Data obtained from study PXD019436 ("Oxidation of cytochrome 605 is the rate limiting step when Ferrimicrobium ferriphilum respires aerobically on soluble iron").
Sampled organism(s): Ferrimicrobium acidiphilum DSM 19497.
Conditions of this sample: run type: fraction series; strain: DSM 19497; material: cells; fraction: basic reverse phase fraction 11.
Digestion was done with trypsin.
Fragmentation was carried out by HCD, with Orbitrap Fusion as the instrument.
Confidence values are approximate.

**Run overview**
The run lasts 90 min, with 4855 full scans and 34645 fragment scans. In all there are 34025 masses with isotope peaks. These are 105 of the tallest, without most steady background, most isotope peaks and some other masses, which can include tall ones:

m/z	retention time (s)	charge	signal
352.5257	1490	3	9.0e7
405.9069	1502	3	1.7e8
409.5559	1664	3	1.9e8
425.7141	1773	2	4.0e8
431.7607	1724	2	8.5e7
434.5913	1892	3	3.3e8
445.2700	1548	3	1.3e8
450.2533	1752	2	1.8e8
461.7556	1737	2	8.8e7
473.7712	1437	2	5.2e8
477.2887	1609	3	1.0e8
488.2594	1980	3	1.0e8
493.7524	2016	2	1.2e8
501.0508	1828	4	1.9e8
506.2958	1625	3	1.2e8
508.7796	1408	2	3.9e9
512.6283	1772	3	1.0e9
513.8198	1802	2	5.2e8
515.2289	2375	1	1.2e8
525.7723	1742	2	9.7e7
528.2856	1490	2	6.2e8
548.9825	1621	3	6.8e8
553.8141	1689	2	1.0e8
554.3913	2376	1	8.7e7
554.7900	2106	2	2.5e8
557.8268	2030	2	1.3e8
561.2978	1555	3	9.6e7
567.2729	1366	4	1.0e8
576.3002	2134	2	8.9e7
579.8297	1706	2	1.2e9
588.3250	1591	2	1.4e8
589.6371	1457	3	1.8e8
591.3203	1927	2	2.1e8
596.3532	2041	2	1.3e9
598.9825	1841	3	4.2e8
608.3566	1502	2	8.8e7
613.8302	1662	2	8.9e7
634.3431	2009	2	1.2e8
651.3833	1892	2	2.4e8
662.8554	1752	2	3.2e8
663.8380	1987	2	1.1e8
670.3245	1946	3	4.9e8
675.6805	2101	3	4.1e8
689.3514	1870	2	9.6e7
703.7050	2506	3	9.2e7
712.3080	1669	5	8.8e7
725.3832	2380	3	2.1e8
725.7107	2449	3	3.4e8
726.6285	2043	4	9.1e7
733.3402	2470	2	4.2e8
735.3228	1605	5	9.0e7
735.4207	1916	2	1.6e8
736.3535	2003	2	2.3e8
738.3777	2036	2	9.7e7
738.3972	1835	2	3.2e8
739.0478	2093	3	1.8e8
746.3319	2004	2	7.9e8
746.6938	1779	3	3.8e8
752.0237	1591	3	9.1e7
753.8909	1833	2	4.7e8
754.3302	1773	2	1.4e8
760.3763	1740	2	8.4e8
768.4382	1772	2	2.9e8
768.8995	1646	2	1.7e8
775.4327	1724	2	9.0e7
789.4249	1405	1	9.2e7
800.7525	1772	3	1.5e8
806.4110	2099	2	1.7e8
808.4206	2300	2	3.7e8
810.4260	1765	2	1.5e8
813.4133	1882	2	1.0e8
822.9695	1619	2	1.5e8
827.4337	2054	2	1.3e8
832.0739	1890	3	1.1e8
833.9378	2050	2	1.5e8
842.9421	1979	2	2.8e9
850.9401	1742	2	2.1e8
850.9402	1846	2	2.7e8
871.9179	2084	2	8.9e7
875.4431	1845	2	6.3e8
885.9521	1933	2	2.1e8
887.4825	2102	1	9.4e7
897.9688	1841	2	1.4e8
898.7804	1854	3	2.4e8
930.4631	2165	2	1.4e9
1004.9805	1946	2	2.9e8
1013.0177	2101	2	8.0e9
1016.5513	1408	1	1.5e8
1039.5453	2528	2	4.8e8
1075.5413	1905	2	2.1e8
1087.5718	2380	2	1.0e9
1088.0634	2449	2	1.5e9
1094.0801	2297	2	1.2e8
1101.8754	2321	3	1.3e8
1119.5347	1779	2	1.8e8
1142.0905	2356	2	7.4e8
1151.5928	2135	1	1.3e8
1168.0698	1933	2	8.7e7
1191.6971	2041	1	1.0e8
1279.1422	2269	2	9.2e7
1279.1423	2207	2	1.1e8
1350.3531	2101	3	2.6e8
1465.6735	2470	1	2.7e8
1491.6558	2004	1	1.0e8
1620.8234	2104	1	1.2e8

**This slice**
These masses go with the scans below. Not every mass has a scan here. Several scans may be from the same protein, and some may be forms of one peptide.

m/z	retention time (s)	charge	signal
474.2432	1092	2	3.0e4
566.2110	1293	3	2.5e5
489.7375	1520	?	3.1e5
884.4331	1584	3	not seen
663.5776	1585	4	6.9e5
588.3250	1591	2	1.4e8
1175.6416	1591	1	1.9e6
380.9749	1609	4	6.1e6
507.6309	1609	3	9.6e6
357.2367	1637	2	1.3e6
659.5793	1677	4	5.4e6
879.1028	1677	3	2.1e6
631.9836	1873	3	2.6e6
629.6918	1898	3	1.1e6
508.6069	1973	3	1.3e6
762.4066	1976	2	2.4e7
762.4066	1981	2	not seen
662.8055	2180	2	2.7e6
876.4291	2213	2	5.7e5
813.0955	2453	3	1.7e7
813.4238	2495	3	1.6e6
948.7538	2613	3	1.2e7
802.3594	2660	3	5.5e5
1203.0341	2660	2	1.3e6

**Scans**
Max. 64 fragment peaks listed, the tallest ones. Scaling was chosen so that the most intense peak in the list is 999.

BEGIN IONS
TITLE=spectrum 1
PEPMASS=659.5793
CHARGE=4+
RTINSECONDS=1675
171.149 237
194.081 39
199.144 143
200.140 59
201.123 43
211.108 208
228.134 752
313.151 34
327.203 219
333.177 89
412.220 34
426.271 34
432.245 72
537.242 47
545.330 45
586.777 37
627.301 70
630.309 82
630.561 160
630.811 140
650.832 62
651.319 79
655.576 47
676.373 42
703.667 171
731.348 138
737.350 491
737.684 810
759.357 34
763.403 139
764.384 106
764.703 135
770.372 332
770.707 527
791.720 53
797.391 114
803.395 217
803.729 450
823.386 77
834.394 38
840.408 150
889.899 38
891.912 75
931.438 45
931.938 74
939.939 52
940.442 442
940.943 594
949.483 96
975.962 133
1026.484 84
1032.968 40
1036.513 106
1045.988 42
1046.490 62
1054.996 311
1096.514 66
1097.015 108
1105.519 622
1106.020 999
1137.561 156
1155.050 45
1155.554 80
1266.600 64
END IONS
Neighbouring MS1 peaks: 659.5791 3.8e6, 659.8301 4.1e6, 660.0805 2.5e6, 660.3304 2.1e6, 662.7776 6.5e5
Likeliest peptide: VQVVTGTAPHGQGHETSWSMIVADK, 99%
Labelled peaks:
mz,ion
171.149,internal VV-CO
199.144,internal VV
200.140,a2
201.123,internal VT
211.108,b2-NH3
228.134,b2
327.203,b3
333.177,y3
426.271,b4
432.245,y4
545.330,y5
627.301,y17^3
676.373,y6
703.667,y20^3
737.350,y21^3
737.684,y21^3 iso1
763.403,y7
770.372,y22^3
770.707,y22^3 iso1
803.395,y23^3
803.729,y23^3 iso1
823.386,y15^2
891.912,y16^2
931.438,y17-H2O^2
931.938,y17-H2O^2 iso1
940.442,y17^2
940.943,y17^2 iso1
949.483,y8
975.962,y18^2
1026.484,y19^2
1036.513,y9
1045.988,b20^2
1046.490,y20-NH3^2
1054.996,y20^2
1096.514,y21-H2O^2
1097.015,y21-NH3^2
1105.519,y21^2
1106.020,y21^2 iso1
1137.561,y10
1155.050,y22^2
1155.554,y22^2 iso1
1266.600,y11

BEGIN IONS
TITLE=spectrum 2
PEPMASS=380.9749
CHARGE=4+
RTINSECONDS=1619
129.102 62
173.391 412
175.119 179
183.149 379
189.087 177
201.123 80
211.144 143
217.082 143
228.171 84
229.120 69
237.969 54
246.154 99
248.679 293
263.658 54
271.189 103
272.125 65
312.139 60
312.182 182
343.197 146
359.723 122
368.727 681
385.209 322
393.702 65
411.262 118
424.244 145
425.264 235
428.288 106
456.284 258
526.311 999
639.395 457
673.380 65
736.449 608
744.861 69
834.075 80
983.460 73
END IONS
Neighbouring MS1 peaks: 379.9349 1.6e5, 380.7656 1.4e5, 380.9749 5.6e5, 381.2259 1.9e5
Likeliest peptide: VKDILSEPLTIHR, 99%
Labelled peaks:
mz,ion
175.119,y1
189.087,internal SE-CO
201.123,internal LS
211.144,b2-NH3
217.082,internal SE
228.171,b2
229.120,internal DI
246.154,y6^3
263.658,y4^2
312.182,y2
343.197,b3
359.723,y6-H2O^2
368.727,y6^2
424.244,y7-H2O^2
425.264,y3
428.288,a4
456.284,b4
526.311,y4
639.395,y5
736.449,y6

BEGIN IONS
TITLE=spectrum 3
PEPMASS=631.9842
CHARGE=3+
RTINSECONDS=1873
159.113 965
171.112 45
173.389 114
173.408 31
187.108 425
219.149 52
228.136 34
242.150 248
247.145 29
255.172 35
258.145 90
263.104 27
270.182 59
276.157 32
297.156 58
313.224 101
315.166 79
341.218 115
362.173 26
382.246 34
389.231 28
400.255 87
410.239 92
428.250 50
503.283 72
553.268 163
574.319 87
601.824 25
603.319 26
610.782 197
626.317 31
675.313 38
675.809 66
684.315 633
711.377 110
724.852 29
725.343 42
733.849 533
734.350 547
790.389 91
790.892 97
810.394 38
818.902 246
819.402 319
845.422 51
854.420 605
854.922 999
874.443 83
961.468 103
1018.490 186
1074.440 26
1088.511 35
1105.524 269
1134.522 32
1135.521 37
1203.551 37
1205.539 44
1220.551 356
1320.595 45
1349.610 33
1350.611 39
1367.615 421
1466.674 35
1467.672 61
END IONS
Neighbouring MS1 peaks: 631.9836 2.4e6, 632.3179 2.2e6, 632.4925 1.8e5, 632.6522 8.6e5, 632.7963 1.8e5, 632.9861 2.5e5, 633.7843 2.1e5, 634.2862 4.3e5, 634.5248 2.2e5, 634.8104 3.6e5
Likeliest peptide: SVAGLVFDSGSYHANLEK, 99%
Labelled peaks:
mz,ion
159.113,a2
171.112,internal VA
187.108,b2
219.149,internal VF-CO
228.136,internal NL
242.150,internal AGL
247.145,internal VF
258.145,b3
263.104,internal FD
270.182,internal GLV
276.157,y2
297.156,b4-H2O
315.166,b4
341.218,internal VAGL
362.173,internal VFD
400.255,a5
410.239,b5-H2O
428.250,b5
503.283,y4
553.268,y10^2
574.319,y5
610.782,y11^2
675.313,y12-H2O^2
684.315,y12^2
711.377,y6
725.343,y13-NH3^2
733.849,y13^2
734.350,y13^2 iso1
790.389,y14^2
790.892,y14^2 iso1
810.394,y15-NH3^2
818.902,y15^2
819.402,y15^2 iso1
845.422,y16-H2O^2
854.420,y16^2
854.922,y16^2 iso1
874.443,y7
961.468,y8
1018.490,y9
1088.511,y10-NH3
1105.524,y10
1220.551,y11
1349.610,y12-H2O
1350.611,y12-H2O iso1
1367.615,y12
1466.674,y13
1467.672,y13 iso1

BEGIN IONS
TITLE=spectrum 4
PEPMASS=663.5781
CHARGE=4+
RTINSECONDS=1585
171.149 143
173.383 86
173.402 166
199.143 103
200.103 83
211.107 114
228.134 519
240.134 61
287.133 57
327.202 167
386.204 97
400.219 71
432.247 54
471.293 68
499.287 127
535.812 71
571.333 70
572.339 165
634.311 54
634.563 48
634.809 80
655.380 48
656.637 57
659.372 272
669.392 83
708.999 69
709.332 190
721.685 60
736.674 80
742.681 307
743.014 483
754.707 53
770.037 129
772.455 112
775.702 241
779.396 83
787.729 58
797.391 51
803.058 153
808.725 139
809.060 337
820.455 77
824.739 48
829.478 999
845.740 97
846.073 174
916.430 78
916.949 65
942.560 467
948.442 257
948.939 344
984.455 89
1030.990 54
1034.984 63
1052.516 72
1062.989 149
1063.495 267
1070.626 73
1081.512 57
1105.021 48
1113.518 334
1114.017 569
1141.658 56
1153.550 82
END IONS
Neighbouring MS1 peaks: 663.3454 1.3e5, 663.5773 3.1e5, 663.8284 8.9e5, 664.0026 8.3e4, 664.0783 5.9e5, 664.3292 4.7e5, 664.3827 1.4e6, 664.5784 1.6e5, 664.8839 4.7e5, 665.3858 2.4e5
Relative to scan 1, the neutral mass is about 16.00 Da heavier. The peaks in common include scan 1's b2, b3 and y4. Moved by the same mass, divided by the ion's charge: that scan's y7 to 779.396, y9 to 1052.516, y10 to 1153.550, y17^2 to 948.442, y20^2 to 1062.989.
Likeliest peptide: VQVVTGTAPHGQGHETSWSM(ox)IVADK, 90%
Labelled peaks:
mz,ion
211.107,b2-NH3
228.134,b2
327.202,b3
432.247,y4
708.999,y20^3
742.681,y21^3
743.014,y21^3 iso1
775.702,y22^3
779.396,y7
797.391,b23^3
808.725,y23^3
809.060,y23^3 iso1
948.442,y17^2
948.939,y17^2 iso1
1030.990,y20-CH4SO^2
1052.516,y9
1062.989,y20^2
1063.495,y20^2 iso1
1081.512,y21-CH4SO^2
1113.518,y21^2
1114.017,y21^2 iso1
1153.550,y10
Probably mixed in: VSAQLGLSPQTVK, charge 2, m/z 664.38; its peaks: b4 386.204, b5 499.287, y5 572.339, y6 659.372, b7 669.392, y7 772.455, y8 829.478, y9 942.560, y10 1070.626, y11 1141.658

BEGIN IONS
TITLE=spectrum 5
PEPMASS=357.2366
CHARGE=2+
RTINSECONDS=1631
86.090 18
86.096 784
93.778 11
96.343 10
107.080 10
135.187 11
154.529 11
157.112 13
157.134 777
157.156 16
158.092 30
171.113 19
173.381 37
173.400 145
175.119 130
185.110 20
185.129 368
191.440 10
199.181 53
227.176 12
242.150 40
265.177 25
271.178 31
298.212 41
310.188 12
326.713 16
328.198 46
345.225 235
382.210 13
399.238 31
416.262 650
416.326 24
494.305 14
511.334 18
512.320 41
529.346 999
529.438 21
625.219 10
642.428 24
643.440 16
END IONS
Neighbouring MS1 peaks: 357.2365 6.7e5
Likeliest peptide: ALLAGLR, 95%
Labelled peaks:
mz,ion
86.096,immonium L/I
157.134,a2
158.092,y1-NH3
171.113,internal GL
175.119,y1
185.129,b2
199.181,internal LL-CO
227.176,internal LL
242.150,internal LAG
265.177,y5^2
271.178,y2-NH3
298.212,b3
328.198,y3-NH3
345.225,y3
399.238,y4-NH3
416.262,y4
512.320,y5-NH3
529.346,y5
642.428,y6

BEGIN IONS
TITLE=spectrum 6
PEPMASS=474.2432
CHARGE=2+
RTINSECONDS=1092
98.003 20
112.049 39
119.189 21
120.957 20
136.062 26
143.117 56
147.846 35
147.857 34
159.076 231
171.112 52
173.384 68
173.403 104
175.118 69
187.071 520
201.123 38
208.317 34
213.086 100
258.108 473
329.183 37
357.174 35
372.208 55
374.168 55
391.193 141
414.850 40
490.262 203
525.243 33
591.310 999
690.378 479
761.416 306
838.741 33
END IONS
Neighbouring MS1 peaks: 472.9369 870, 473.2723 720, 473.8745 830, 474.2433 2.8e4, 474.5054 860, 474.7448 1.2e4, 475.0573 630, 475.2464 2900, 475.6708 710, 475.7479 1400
Likeliest peptide: DAAVTVSER, 99%
Labelled peaks:
mz,ion
143.117,internal AV-CO
159.076,a2
171.112,internal AV
175.118,y1
187.071,b2
201.123,internal VT
258.108,b3
329.183,a4
357.174,b4
372.208,y7-H2O^2
374.168,y3-NH3
391.193,y3
490.262,y4
591.310,y5
690.378,y6
761.416,y7

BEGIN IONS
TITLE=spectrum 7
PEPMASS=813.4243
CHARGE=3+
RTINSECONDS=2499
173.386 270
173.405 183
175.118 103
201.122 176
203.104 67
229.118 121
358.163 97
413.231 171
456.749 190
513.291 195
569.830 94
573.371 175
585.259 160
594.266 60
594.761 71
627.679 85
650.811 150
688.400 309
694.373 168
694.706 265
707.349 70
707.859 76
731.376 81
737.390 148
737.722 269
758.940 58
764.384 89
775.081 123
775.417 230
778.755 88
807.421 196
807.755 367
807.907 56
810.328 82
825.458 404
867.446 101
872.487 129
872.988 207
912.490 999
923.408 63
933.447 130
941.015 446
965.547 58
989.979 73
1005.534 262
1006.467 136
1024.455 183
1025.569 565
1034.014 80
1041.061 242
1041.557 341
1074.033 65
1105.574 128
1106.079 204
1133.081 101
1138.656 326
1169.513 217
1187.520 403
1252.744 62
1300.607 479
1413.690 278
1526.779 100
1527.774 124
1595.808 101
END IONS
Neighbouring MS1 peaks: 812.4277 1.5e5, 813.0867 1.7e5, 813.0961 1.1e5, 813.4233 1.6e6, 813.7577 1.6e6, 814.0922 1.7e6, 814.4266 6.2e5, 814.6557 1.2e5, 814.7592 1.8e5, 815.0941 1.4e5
Likeliest peptide: DLQ(deam)AEHDLTYIIISHDLSVVR, 99%
Labelled peaks:
mz,ion
175.118,y1
201.122,a2
229.118,b2
358.163,b3
413.231,y7^2
456.749,y8^2
513.291,y9^2
569.830,y10^2
573.371,y5
585.259,b10-H2O^2
594.266,b10^2
650.811,b11^2
688.400,y6
694.373,y18^3
694.706,y18^3 iso1
707.349,b12^2
737.390,y19^3
737.722,y19^3 iso1
775.081,y20^3
775.417,y20^3 iso1
807.421,b14^2
807.755,precursor-NH3^3
810.328,b7
825.458,y7
872.487,y15^2
872.988,y15^2 iso1
912.490,y8
923.408,b8
933.447,b16^2
941.015,y16^2
989.979,b17^2
1005.534,y17^2
1024.455,b9
1025.569,y9
1041.061,y18^2
1041.557,y18^2 iso1
1074.033,b19-H2O^2
1105.574,y19^2
1106.079,y19^2 iso1
1138.656,y10
1169.513,b10-H2O
1187.520,b10
1300.607,b11
1413.690,b12
1526.779,b13
1527.774,b13 iso1
1595.808,b14-H2O

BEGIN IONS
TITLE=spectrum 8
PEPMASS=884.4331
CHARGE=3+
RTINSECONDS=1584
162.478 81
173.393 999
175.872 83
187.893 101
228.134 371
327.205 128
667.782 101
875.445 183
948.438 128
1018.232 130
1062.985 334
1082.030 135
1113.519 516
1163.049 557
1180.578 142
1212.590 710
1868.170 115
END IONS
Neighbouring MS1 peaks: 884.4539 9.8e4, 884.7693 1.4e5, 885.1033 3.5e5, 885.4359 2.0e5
Same neutral mass as scan 4, at another charge and at about the same time. Recurring here: that scan's b2, b3, y17^2, y20^2 and y21^2.
Likeliest peptide: VQVVTGTAPHGQGHETSWSM(ox)IVADK, 60%
Labelled peaks:
mz,ion
228.134,b2
327.205,b3
948.438,y17^2
1062.985,y20^2
1113.519,y21^2
1163.049,y22^2
1212.590,y23^2

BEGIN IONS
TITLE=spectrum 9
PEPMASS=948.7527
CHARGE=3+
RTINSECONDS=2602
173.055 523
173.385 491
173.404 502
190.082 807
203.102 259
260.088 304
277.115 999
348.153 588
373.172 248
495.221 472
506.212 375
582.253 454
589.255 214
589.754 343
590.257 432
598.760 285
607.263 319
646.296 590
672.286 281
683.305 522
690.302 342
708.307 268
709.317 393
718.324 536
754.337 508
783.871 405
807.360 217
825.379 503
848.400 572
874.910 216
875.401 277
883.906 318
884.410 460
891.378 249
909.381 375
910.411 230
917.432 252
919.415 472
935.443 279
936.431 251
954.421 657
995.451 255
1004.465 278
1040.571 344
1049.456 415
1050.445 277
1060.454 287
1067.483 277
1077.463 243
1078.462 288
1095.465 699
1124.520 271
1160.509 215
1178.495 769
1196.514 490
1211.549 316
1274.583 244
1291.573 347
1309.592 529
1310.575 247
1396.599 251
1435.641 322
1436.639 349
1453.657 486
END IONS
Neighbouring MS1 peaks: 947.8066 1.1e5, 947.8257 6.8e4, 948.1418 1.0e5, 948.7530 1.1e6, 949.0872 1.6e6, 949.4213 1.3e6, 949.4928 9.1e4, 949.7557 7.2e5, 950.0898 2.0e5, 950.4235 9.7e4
Likeliest peptide: unknown

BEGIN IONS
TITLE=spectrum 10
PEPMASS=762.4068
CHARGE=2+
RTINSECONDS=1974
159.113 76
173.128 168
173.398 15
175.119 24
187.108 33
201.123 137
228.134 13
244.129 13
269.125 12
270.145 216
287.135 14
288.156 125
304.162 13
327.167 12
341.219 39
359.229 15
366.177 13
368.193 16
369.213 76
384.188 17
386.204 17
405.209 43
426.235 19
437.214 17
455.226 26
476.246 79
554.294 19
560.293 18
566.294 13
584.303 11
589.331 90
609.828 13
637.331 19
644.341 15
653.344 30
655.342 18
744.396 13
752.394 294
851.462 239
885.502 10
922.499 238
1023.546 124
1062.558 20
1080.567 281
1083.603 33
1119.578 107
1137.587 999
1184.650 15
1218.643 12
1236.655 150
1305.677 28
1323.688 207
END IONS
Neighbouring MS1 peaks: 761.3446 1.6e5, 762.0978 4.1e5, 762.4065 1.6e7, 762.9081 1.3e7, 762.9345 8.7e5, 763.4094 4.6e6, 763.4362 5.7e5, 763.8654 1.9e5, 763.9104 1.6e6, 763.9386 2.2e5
Likeliest peptide: SLSVGGTAVYLATER, 99%
Labelled peaks:
mz,ion
159.113,internal SV-CO
173.128,a2
175.119,y1
187.108,internal SV
201.123,b2
244.129,internal SVG
270.145,b3-H2O
287.135,y2-NH3
288.156,b3
304.162,y2
369.213,b4-H2O
405.209,y3
426.235,y7^2
476.246,y4
560.293,y11-H2O^2
584.303,b7-H2O
589.331,y5
609.828,y12-H2O^2
653.344,y13-H2O^2
655.342,b8-H2O
752.394,y6
851.462,y7
922.499,y8
1023.546,y9
1062.558,y10-H2O
1080.567,y10
1119.578,y11-H2O
1137.587,y11
1218.643,y12-H2O
1236.655,y12
1305.677,y13-H2O
1323.688,y13
Probably mixed in: LNITPTPLESQLAK, charge 2, m/z 762.94; its peaks: b2 228.134, b3 341.219, y8 885.502, y10 1083.603, y11 1184.650

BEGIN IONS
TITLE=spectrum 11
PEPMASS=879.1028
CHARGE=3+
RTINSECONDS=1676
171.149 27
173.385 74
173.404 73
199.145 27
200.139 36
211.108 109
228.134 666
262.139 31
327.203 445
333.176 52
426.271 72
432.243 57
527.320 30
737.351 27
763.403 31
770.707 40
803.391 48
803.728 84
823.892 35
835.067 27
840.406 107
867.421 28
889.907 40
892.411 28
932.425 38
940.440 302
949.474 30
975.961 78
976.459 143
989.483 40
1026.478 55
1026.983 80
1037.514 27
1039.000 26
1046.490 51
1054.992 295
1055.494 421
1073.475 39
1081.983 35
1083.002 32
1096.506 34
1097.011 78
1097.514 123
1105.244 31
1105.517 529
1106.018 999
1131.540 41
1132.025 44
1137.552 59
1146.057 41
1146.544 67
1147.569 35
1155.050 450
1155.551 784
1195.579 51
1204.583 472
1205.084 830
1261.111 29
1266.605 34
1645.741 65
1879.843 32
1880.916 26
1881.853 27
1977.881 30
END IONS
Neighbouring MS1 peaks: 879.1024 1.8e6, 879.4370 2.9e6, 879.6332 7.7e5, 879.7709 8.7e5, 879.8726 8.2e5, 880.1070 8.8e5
The same neutral mass as scan 1, at another charge and at about the same time. Recurring here: scan 1's y11, y17^2, y18^2, y19^2, y20^2, y21^2, y22^2 and y23^3.
Likeliest peptide: VQVVTGTAPHGQGHETSWSMIVADK, 99%
Labelled peaks:
mz,ion
171.149,internal VV-CO
199.145,internal VV
200.139,a2
211.108,b2-NH3
228.134,b2
262.139,y2
327.203,b3
333.176,y3
426.271,b4
432.243,y4
527.320,b5
763.403,y7
803.391,y23^3
803.728,y23^3 iso1
940.440,y17^2
949.474,y8
975.961,y18^2
976.459,y18^2 iso1
1026.478,y19^2
1026.983,y19^2 iso1
1046.490,y20-NH3^2
1054.992,y20^2
1055.494,y20^2 iso1
1096.506,y21-H2O^2
1097.011,y21-NH3^2
1097.514,y21-NH3^2 iso1
1105.517,y21^2
1106.018,y21^2 iso1
1137.552,y10
1146.057,y22-H2O^2
1146.544,y22-NH3^2
1155.050,y22^2
1155.551,y22^2 iso1
1195.579,y23-H2O^2
1204.583,y23^2
1205.084,y23^2 iso1
1266.605,y11
1645.741,y15
1879.843,y17

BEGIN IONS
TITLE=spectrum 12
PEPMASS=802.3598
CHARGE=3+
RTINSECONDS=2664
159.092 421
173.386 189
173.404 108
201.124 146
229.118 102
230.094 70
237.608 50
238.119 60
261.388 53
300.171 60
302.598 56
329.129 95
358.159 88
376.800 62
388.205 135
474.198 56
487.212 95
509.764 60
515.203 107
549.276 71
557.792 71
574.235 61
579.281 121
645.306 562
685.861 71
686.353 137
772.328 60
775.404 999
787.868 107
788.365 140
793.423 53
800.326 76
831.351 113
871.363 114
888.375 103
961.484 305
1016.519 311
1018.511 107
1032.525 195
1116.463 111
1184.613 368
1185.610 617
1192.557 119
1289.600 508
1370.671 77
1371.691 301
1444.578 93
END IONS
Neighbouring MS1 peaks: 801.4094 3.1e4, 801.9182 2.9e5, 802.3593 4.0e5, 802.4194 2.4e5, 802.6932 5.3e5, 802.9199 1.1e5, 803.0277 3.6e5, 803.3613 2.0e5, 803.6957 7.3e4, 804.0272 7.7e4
Likeliest peptide: DLESEWAGPMPC(cam)AWPVTAEMK, 99%
Labelled peaks:
mz,ion
159.092,immonium W
201.124,a2
229.118,b2
329.129,internal PC(cam)A
358.159,b3
388.205,y7^2
474.198,internal SEWA
574.235,b5
579.281,y5
645.306,y11^2
775.404,y7
787.868,y14^2
788.365,y14^2 iso1
831.351,b7
888.375,b8
961.484,y8
1032.525,y9
1116.463,b10
1192.557,y10
1289.600,y11
1444.578,b13

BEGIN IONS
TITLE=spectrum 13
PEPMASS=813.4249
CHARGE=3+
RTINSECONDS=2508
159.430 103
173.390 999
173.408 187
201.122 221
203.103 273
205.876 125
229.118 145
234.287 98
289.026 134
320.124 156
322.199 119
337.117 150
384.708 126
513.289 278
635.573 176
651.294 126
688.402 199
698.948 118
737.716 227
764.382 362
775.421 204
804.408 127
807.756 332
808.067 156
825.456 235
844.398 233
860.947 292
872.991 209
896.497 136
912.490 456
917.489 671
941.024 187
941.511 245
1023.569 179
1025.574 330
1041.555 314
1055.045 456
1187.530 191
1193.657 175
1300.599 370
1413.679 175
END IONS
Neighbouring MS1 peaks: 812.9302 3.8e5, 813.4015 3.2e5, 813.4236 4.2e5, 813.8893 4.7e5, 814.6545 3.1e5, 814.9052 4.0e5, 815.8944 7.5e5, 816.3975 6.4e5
The same neutral mass and time as scan 7, whose b11, b12, y6, y7, y8, y9, y9^2 and y16^2 recur. So this is probably the same peptide, though this scan can't settle it alone.
Likeliest peptide: unknown

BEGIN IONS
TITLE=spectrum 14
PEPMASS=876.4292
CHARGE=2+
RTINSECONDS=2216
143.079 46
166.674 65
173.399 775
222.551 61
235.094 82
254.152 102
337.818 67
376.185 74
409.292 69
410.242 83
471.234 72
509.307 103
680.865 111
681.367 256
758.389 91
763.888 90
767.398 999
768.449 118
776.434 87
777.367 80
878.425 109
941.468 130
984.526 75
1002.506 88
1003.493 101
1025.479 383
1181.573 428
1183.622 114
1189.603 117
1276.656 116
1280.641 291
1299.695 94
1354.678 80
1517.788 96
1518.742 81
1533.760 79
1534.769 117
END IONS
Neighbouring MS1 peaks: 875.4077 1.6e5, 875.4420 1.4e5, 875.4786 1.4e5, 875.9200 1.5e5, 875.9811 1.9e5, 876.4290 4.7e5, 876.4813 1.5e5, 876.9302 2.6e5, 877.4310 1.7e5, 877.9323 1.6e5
Likeliest peptide: SMPGVVGVFTGKDLESE, 90%
Labelled peaks:
mz,ion
235.094,y2
254.152,internal PGV
410.242,internal PGVVG
509.307,internal PGVVGV
758.389,y15-H2O^2
767.398,y15^2
777.367,y7
878.425,y8
1025.479,y9
1181.573,y11
1280.641,y12
1517.788,b15

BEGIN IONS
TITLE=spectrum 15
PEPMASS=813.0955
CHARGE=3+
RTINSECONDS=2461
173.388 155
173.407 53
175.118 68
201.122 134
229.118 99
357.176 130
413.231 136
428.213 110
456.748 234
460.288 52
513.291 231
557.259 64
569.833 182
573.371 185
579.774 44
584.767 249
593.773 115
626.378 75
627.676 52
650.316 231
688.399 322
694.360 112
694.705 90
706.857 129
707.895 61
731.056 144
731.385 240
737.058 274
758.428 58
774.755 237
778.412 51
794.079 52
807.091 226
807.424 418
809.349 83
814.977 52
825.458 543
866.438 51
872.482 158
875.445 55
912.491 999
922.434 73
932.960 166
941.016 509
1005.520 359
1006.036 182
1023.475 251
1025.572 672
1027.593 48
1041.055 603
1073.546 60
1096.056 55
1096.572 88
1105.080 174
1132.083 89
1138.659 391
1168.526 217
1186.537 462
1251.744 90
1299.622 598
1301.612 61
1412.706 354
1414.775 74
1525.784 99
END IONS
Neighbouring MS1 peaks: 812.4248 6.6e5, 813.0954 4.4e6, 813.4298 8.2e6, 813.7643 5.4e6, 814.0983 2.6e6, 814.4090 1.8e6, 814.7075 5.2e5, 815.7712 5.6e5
Compared with scan 7, the neutral mass is about 0.99 Da lighter. The peaks in common include scan 7's y8^2, y9, y9^2, y10, y10^2, y15^2, y16^2 and y18^2. Shifted by that mass: that scan's b3 to 357.176, b7 to 809.349, b8 to 922.434, b9 to 1023.475, b10 to 1186.537.
Likeliest peptide: DLQAEHDLTYIIISHDLSVVR, 99%
Labelled peaks:
mz,ion
175.118,y1
201.122,a2
229.118,b2
357.176,b3
413.231,y7^2
428.213,b4
456.748,y8^2
460.288,y4
513.291,y9^2
557.259,b5
569.833,y10^2
573.371,y5
584.767,b10-H2O^2
593.773,b10^2
626.378,y11^2
650.316,b11^2
688.399,y6
706.857,b12^2
737.058,y19^3
758.428,y13^2
774.755,y20^3
807.091,precursor-H2O^3
807.424,precursor-NH3^3
809.349,b7
814.977,y14^2
825.458,y7
866.438,b15-H2O^2
872.482,y15^2
875.445,b15^2
912.491,y8
922.434,b8
932.960,b16^2
941.016,y16^2
1023.475,b9
1025.572,y9
1041.055,y18^2
1073.546,b19-H2O^2
1096.572,y19-NH3^2
1105.080,y19^2
1132.083,b20^2
1138.659,y10
1168.526,b10-H2O
1186.537,b10
1251.744,y11
1299.622,b11
1412.706,b12
1525.784,b13

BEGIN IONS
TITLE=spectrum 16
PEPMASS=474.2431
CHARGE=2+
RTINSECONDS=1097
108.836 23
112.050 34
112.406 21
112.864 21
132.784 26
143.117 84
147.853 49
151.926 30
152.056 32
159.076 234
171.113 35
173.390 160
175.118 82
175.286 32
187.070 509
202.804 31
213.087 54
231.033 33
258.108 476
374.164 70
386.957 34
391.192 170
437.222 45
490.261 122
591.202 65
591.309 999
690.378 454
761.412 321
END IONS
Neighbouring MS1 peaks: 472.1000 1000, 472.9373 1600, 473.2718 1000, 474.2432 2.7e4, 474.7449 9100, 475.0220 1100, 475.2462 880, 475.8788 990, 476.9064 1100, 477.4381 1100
The same precursor as scan 6 and at about the same time. The peaks in common include scan 6's b2, b3, y1, y3, y4, y5, y6 and y7.
Likeliest peptide: DAAVTVSER, 99%
Labelled peaks:
mz,ion
143.117,internal AV-CO
159.076,a2
171.113,internal AV
175.118,y1
187.070,b2
258.108,b3
374.164,y3-NH3
391.192,y3
490.261,y4
591.309,y5
690.378,y6
761.412,y7

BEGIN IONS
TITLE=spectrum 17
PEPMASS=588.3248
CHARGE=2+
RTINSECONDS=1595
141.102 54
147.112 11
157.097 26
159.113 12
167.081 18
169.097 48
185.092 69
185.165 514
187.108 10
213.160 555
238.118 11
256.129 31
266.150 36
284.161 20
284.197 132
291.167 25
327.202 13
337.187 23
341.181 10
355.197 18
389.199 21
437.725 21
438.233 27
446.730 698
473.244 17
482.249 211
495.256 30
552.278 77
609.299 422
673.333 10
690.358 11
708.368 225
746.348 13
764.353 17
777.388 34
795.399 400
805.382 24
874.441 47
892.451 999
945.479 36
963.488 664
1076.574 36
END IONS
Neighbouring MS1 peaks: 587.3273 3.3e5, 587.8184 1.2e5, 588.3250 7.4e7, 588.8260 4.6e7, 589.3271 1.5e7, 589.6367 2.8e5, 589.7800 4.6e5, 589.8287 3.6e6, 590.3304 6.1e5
Likeliest peptide: VIAPSVGGGFGSK, 99%
Labelled peaks:
mz,ion
141.102,internal AP-CO
147.112,y1
157.097,internal VG
159.113,internal SV-CO
167.081,internal PS-H2O
169.097,internal AP
185.092,internal PS
185.165,a2
187.108,internal SV
213.160,b2
238.118,internal APS-H2O
256.129,internal APS
266.150,internal PSV-H2O
284.161,internal PSV
284.197,b3
291.167,y3
341.181,internal PSVG
355.197,internal APSV
389.199,y9-H2O^2
437.725,y10-H2O^2
438.233,y4
446.730,y10^2
473.244,y11-H2O^2
482.249,y11^2
495.256,y5
552.278,y6
609.299,y7
690.358,y8-H2O
708.368,y8
777.388,y9-H2O
795.399,y9
874.441,y10-H2O
892.451,y10
945.479,y11-H2O
963.488,y11
1076.574,y12

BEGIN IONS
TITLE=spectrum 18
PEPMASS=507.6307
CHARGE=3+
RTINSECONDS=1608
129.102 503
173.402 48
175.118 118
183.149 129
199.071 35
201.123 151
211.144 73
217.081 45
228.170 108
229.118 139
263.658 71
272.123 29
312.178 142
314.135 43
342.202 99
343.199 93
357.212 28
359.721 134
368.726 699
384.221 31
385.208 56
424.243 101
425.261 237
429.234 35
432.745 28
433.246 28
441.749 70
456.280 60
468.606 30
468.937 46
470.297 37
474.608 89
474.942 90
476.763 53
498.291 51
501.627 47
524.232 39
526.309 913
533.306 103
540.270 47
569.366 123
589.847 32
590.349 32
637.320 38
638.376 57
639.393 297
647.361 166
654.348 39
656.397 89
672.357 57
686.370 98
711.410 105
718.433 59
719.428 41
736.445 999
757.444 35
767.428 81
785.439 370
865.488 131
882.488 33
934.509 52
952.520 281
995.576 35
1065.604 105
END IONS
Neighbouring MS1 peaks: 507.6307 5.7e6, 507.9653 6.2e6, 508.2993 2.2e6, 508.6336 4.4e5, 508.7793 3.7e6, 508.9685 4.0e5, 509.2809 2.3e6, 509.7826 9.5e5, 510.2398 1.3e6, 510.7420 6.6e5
The same neutral mass as scan 2, in a different charge state and at about the same time. The peaks in common include scan 2's y1, y2, y3, y4, y4^2, y5, y6 and y6^2.
Likeliest peptide: VKDILSEPLTIHR, 99%
Labelled peaks:
mz,ion
175.118,y1
199.071,internal SE-H2O
201.123,internal LS
211.144,b2-NH3
217.081,internal SE
228.170,b2
229.118,internal DI
263.658,y4^2
312.178,y2
314.135,internal SEP
342.202,internal DIL
343.199,b3
357.212,internal KDI
359.721,y6-H2O^2
368.726,y6^2
384.221,b7-H2O^2
424.243,y7-H2O^2
425.261,y3
429.234,internal DILS
432.745,b8-H2O^2
433.246,y7^2
441.749,b8^2
456.280,b4
470.297,internal KDIL
474.608,y12^3
474.942,y12^3 iso1
476.763,y8^2
498.291,b9^2
501.627,precursor-H2O^3
526.309,y4
533.306,y9^2
569.366,b5
589.847,y10^2
590.349,y10^2 iso1
639.393,y5
647.361,y11^2
656.397,b6
711.410,y12^2
718.433,y6-H2O
736.445,y6
757.444,a7
767.428,b7-H2O
785.439,b7
865.488,y7
882.488,b8
934.509,y8-H2O
952.520,y8
995.576,b9
1065.604,y9

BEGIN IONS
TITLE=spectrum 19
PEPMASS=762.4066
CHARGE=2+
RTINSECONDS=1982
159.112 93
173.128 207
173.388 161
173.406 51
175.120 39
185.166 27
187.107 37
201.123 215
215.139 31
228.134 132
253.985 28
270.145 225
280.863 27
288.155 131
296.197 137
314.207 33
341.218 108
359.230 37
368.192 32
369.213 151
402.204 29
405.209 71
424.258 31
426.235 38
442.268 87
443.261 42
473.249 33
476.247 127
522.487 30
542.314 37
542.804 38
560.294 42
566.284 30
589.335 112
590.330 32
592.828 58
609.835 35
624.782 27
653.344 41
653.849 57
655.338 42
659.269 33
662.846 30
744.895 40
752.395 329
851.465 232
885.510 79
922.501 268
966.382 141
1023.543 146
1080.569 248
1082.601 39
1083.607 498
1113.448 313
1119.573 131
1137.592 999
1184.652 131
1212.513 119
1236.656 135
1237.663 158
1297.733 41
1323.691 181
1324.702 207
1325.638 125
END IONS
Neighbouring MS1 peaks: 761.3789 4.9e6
The same precursor as scan 10 and at about the same time. Recurring here: scan 10's y7, y7^2, y8, y9, y10, y11, y12 and y13.
Likeliest peptide: SLSVGGTAVYLATER, 99%
Labelled peaks:
mz,ion
159.112,internal SV-CO
173.128,a2
175.120,y1
187.107,internal SV
201.123,b2
270.145,b3-H2O
288.155,b3
369.213,b4-H2O
405.209,y3
426.235,y7^2
476.247,y4
560.294,y11-H2O^2
589.335,y5
653.344,y13-H2O^2
653.849,y13-H2O^2 iso1
655.338,b8-H2O
752.395,y6
851.465,y7
922.501,y8
1023.543,y9
1080.569,y10
1119.573,y11-H2O
1137.592,y11
1236.656,y12
1237.663,y12 iso1
1323.691,y13
1324.702,y13 iso1
Probably mixed in: LNITPTPLESQLAK, charge 2, m/z 762.94; its peaks: b2 228.134, b3 341.218, b4 442.268, y8 885.510, y10 1083.607, y11 1184.652, y12 1297.733

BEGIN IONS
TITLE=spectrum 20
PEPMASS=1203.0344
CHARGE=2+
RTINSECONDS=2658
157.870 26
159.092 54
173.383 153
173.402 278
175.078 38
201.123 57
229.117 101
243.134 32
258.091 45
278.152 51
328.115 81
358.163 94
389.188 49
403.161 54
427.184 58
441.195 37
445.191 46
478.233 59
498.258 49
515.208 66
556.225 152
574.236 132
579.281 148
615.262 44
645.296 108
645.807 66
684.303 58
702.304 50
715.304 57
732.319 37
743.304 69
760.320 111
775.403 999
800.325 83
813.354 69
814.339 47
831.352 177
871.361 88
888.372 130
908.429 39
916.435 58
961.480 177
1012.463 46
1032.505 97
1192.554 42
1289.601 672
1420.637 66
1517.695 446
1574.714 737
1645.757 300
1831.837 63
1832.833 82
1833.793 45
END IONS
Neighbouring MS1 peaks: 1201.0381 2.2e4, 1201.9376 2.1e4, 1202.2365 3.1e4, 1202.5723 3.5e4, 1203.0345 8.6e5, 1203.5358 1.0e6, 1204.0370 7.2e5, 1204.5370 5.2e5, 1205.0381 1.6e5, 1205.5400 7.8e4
Same neutral mass as scan 12, at another charge and at about the same time. Recurring here: scan 12's b8, y5, y7, y8, y9, y10, y11 and y11^2.
Likeliest peptide: DLESEWAGPMPC(cam)AWPVTAEMK, 99%
Labelled peaks:
mz,ion
159.092,immonium W
201.123,a2
229.117,b2
243.134,internal LE
258.091,internal PC(cam)
278.152,y2
358.163,b3
389.188,y3-H2O
403.161,internal SEW
427.184,b4-H2O
445.191,b4
478.233,y4
498.258,internal PVTAE
515.208,internal PC(cam)AW
556.225,b5-H2O
574.236,b5
579.281,y5
645.296,y11^2
702.304,y12-NH3^2
732.319,a6
743.304,internal PMPC(cam)AW
760.320,b6
775.403,y7
831.352,b7
888.372,b8
961.480,y8
1032.505,y9
1192.554,y10
1289.601,y11
1420.637,y12
1517.695,y13
1574.714,y14
1645.757,y15
1831.837,y16
1832.833,y16 iso1

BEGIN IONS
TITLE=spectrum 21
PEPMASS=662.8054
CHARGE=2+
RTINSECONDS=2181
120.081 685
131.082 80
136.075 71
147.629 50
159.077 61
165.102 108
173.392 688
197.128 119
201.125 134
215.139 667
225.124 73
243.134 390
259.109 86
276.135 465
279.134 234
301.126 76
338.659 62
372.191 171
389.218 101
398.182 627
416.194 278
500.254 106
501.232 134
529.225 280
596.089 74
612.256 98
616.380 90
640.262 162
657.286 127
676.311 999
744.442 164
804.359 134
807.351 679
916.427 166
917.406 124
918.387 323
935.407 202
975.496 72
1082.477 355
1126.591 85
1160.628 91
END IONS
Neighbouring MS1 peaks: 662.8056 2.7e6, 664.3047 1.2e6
Likeliest peptide: ELFQMPYHPY, 99%
Labelled peaks:
mz,ion
120.081,immonium F
136.075,immonium Y
215.139,a2
225.124,b2-H2O
243.134,b2
276.135,internal FQ
279.134,y2
338.659,y5^2
372.191,b3-H2O
389.218,internal LFQ
398.182,y3-H2O
416.194,y3
500.254,b4-H2O
501.232,b4-NH3
529.225,internal MPYH
676.311,y5
807.351,y6
918.387,y7-NH3
935.407,y7
1082.477,y8

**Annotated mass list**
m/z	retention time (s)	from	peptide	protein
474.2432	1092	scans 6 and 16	DAAVTVSER	cutL1
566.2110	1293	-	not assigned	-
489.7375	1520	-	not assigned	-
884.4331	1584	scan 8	VQVVTGTAPHGQGHETSWSM(ox)IVADK (uncertain)	cutL1, if the peptide is right
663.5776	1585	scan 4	VQVVTGTAPHGQGHETSWSM(ox)IVADK	cutL1
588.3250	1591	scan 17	VIAPSVGGGFGSK	cutL1
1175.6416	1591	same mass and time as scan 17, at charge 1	VIAPSVGGGFGSK	cutL1
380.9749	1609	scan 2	VKDILSEPLTIHR	gsiA2
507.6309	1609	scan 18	VKDILSEPLTIHR	gsiA2
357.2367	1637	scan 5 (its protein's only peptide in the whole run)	ALLAGLR	dxr (rests on one peptide)
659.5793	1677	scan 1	VQVVTGTAPHGQGHETSWSMIVADK	cutL1
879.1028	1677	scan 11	VQVVTGTAPHGQGHETSWSMIVADK	cutL1
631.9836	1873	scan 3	SVAGLVFDSGSYHANLEK	cutL1
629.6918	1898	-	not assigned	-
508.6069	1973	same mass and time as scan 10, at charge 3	SLSVGGTAVYLATER	cutL1
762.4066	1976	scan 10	SLSVGGTAVYLATER	cutL1
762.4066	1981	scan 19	SLSVGGTAVYLATER	cutL1
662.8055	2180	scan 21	ELFQMPYHPY	gsiA2
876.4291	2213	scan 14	SMPGVVGVFTGKDLESE	cutL1
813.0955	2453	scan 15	DLQAEHDLTYIIISHDLSVVR	gsiA2
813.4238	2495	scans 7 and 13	DLQ(deam)AEHDLTYIIISHDLSVVR	gsiA2
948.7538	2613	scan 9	not assigned	-
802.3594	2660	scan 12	DLESEWAGPMPC(cam)AWPVTAEMK	cutL1
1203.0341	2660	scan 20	DLESEWAGPMPC(cam)AWPVTAEMK	cutL1

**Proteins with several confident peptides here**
- Scans 1, 3, 4, 6, 10, 11, 12, 14, 16, 17, 19 and 20: 7 peptides of Carbon monoxide dehydrogenase large chain (cutL1, A0A0D8FW69). These scans cover residues 66-98, 185-193, 249-261, 416-433, 501-525 and 554-568 of its 792 residues. Scan 8 may belong here too.
- Scans 2, 7, 15, 18 and 21: 3 peptides of Glutathione import ATP-binding protein GsiA (gsiA2, A0A0D8FYC1). These scans cover residues 240-249, 454-466 and 542-562 of its 679 residues.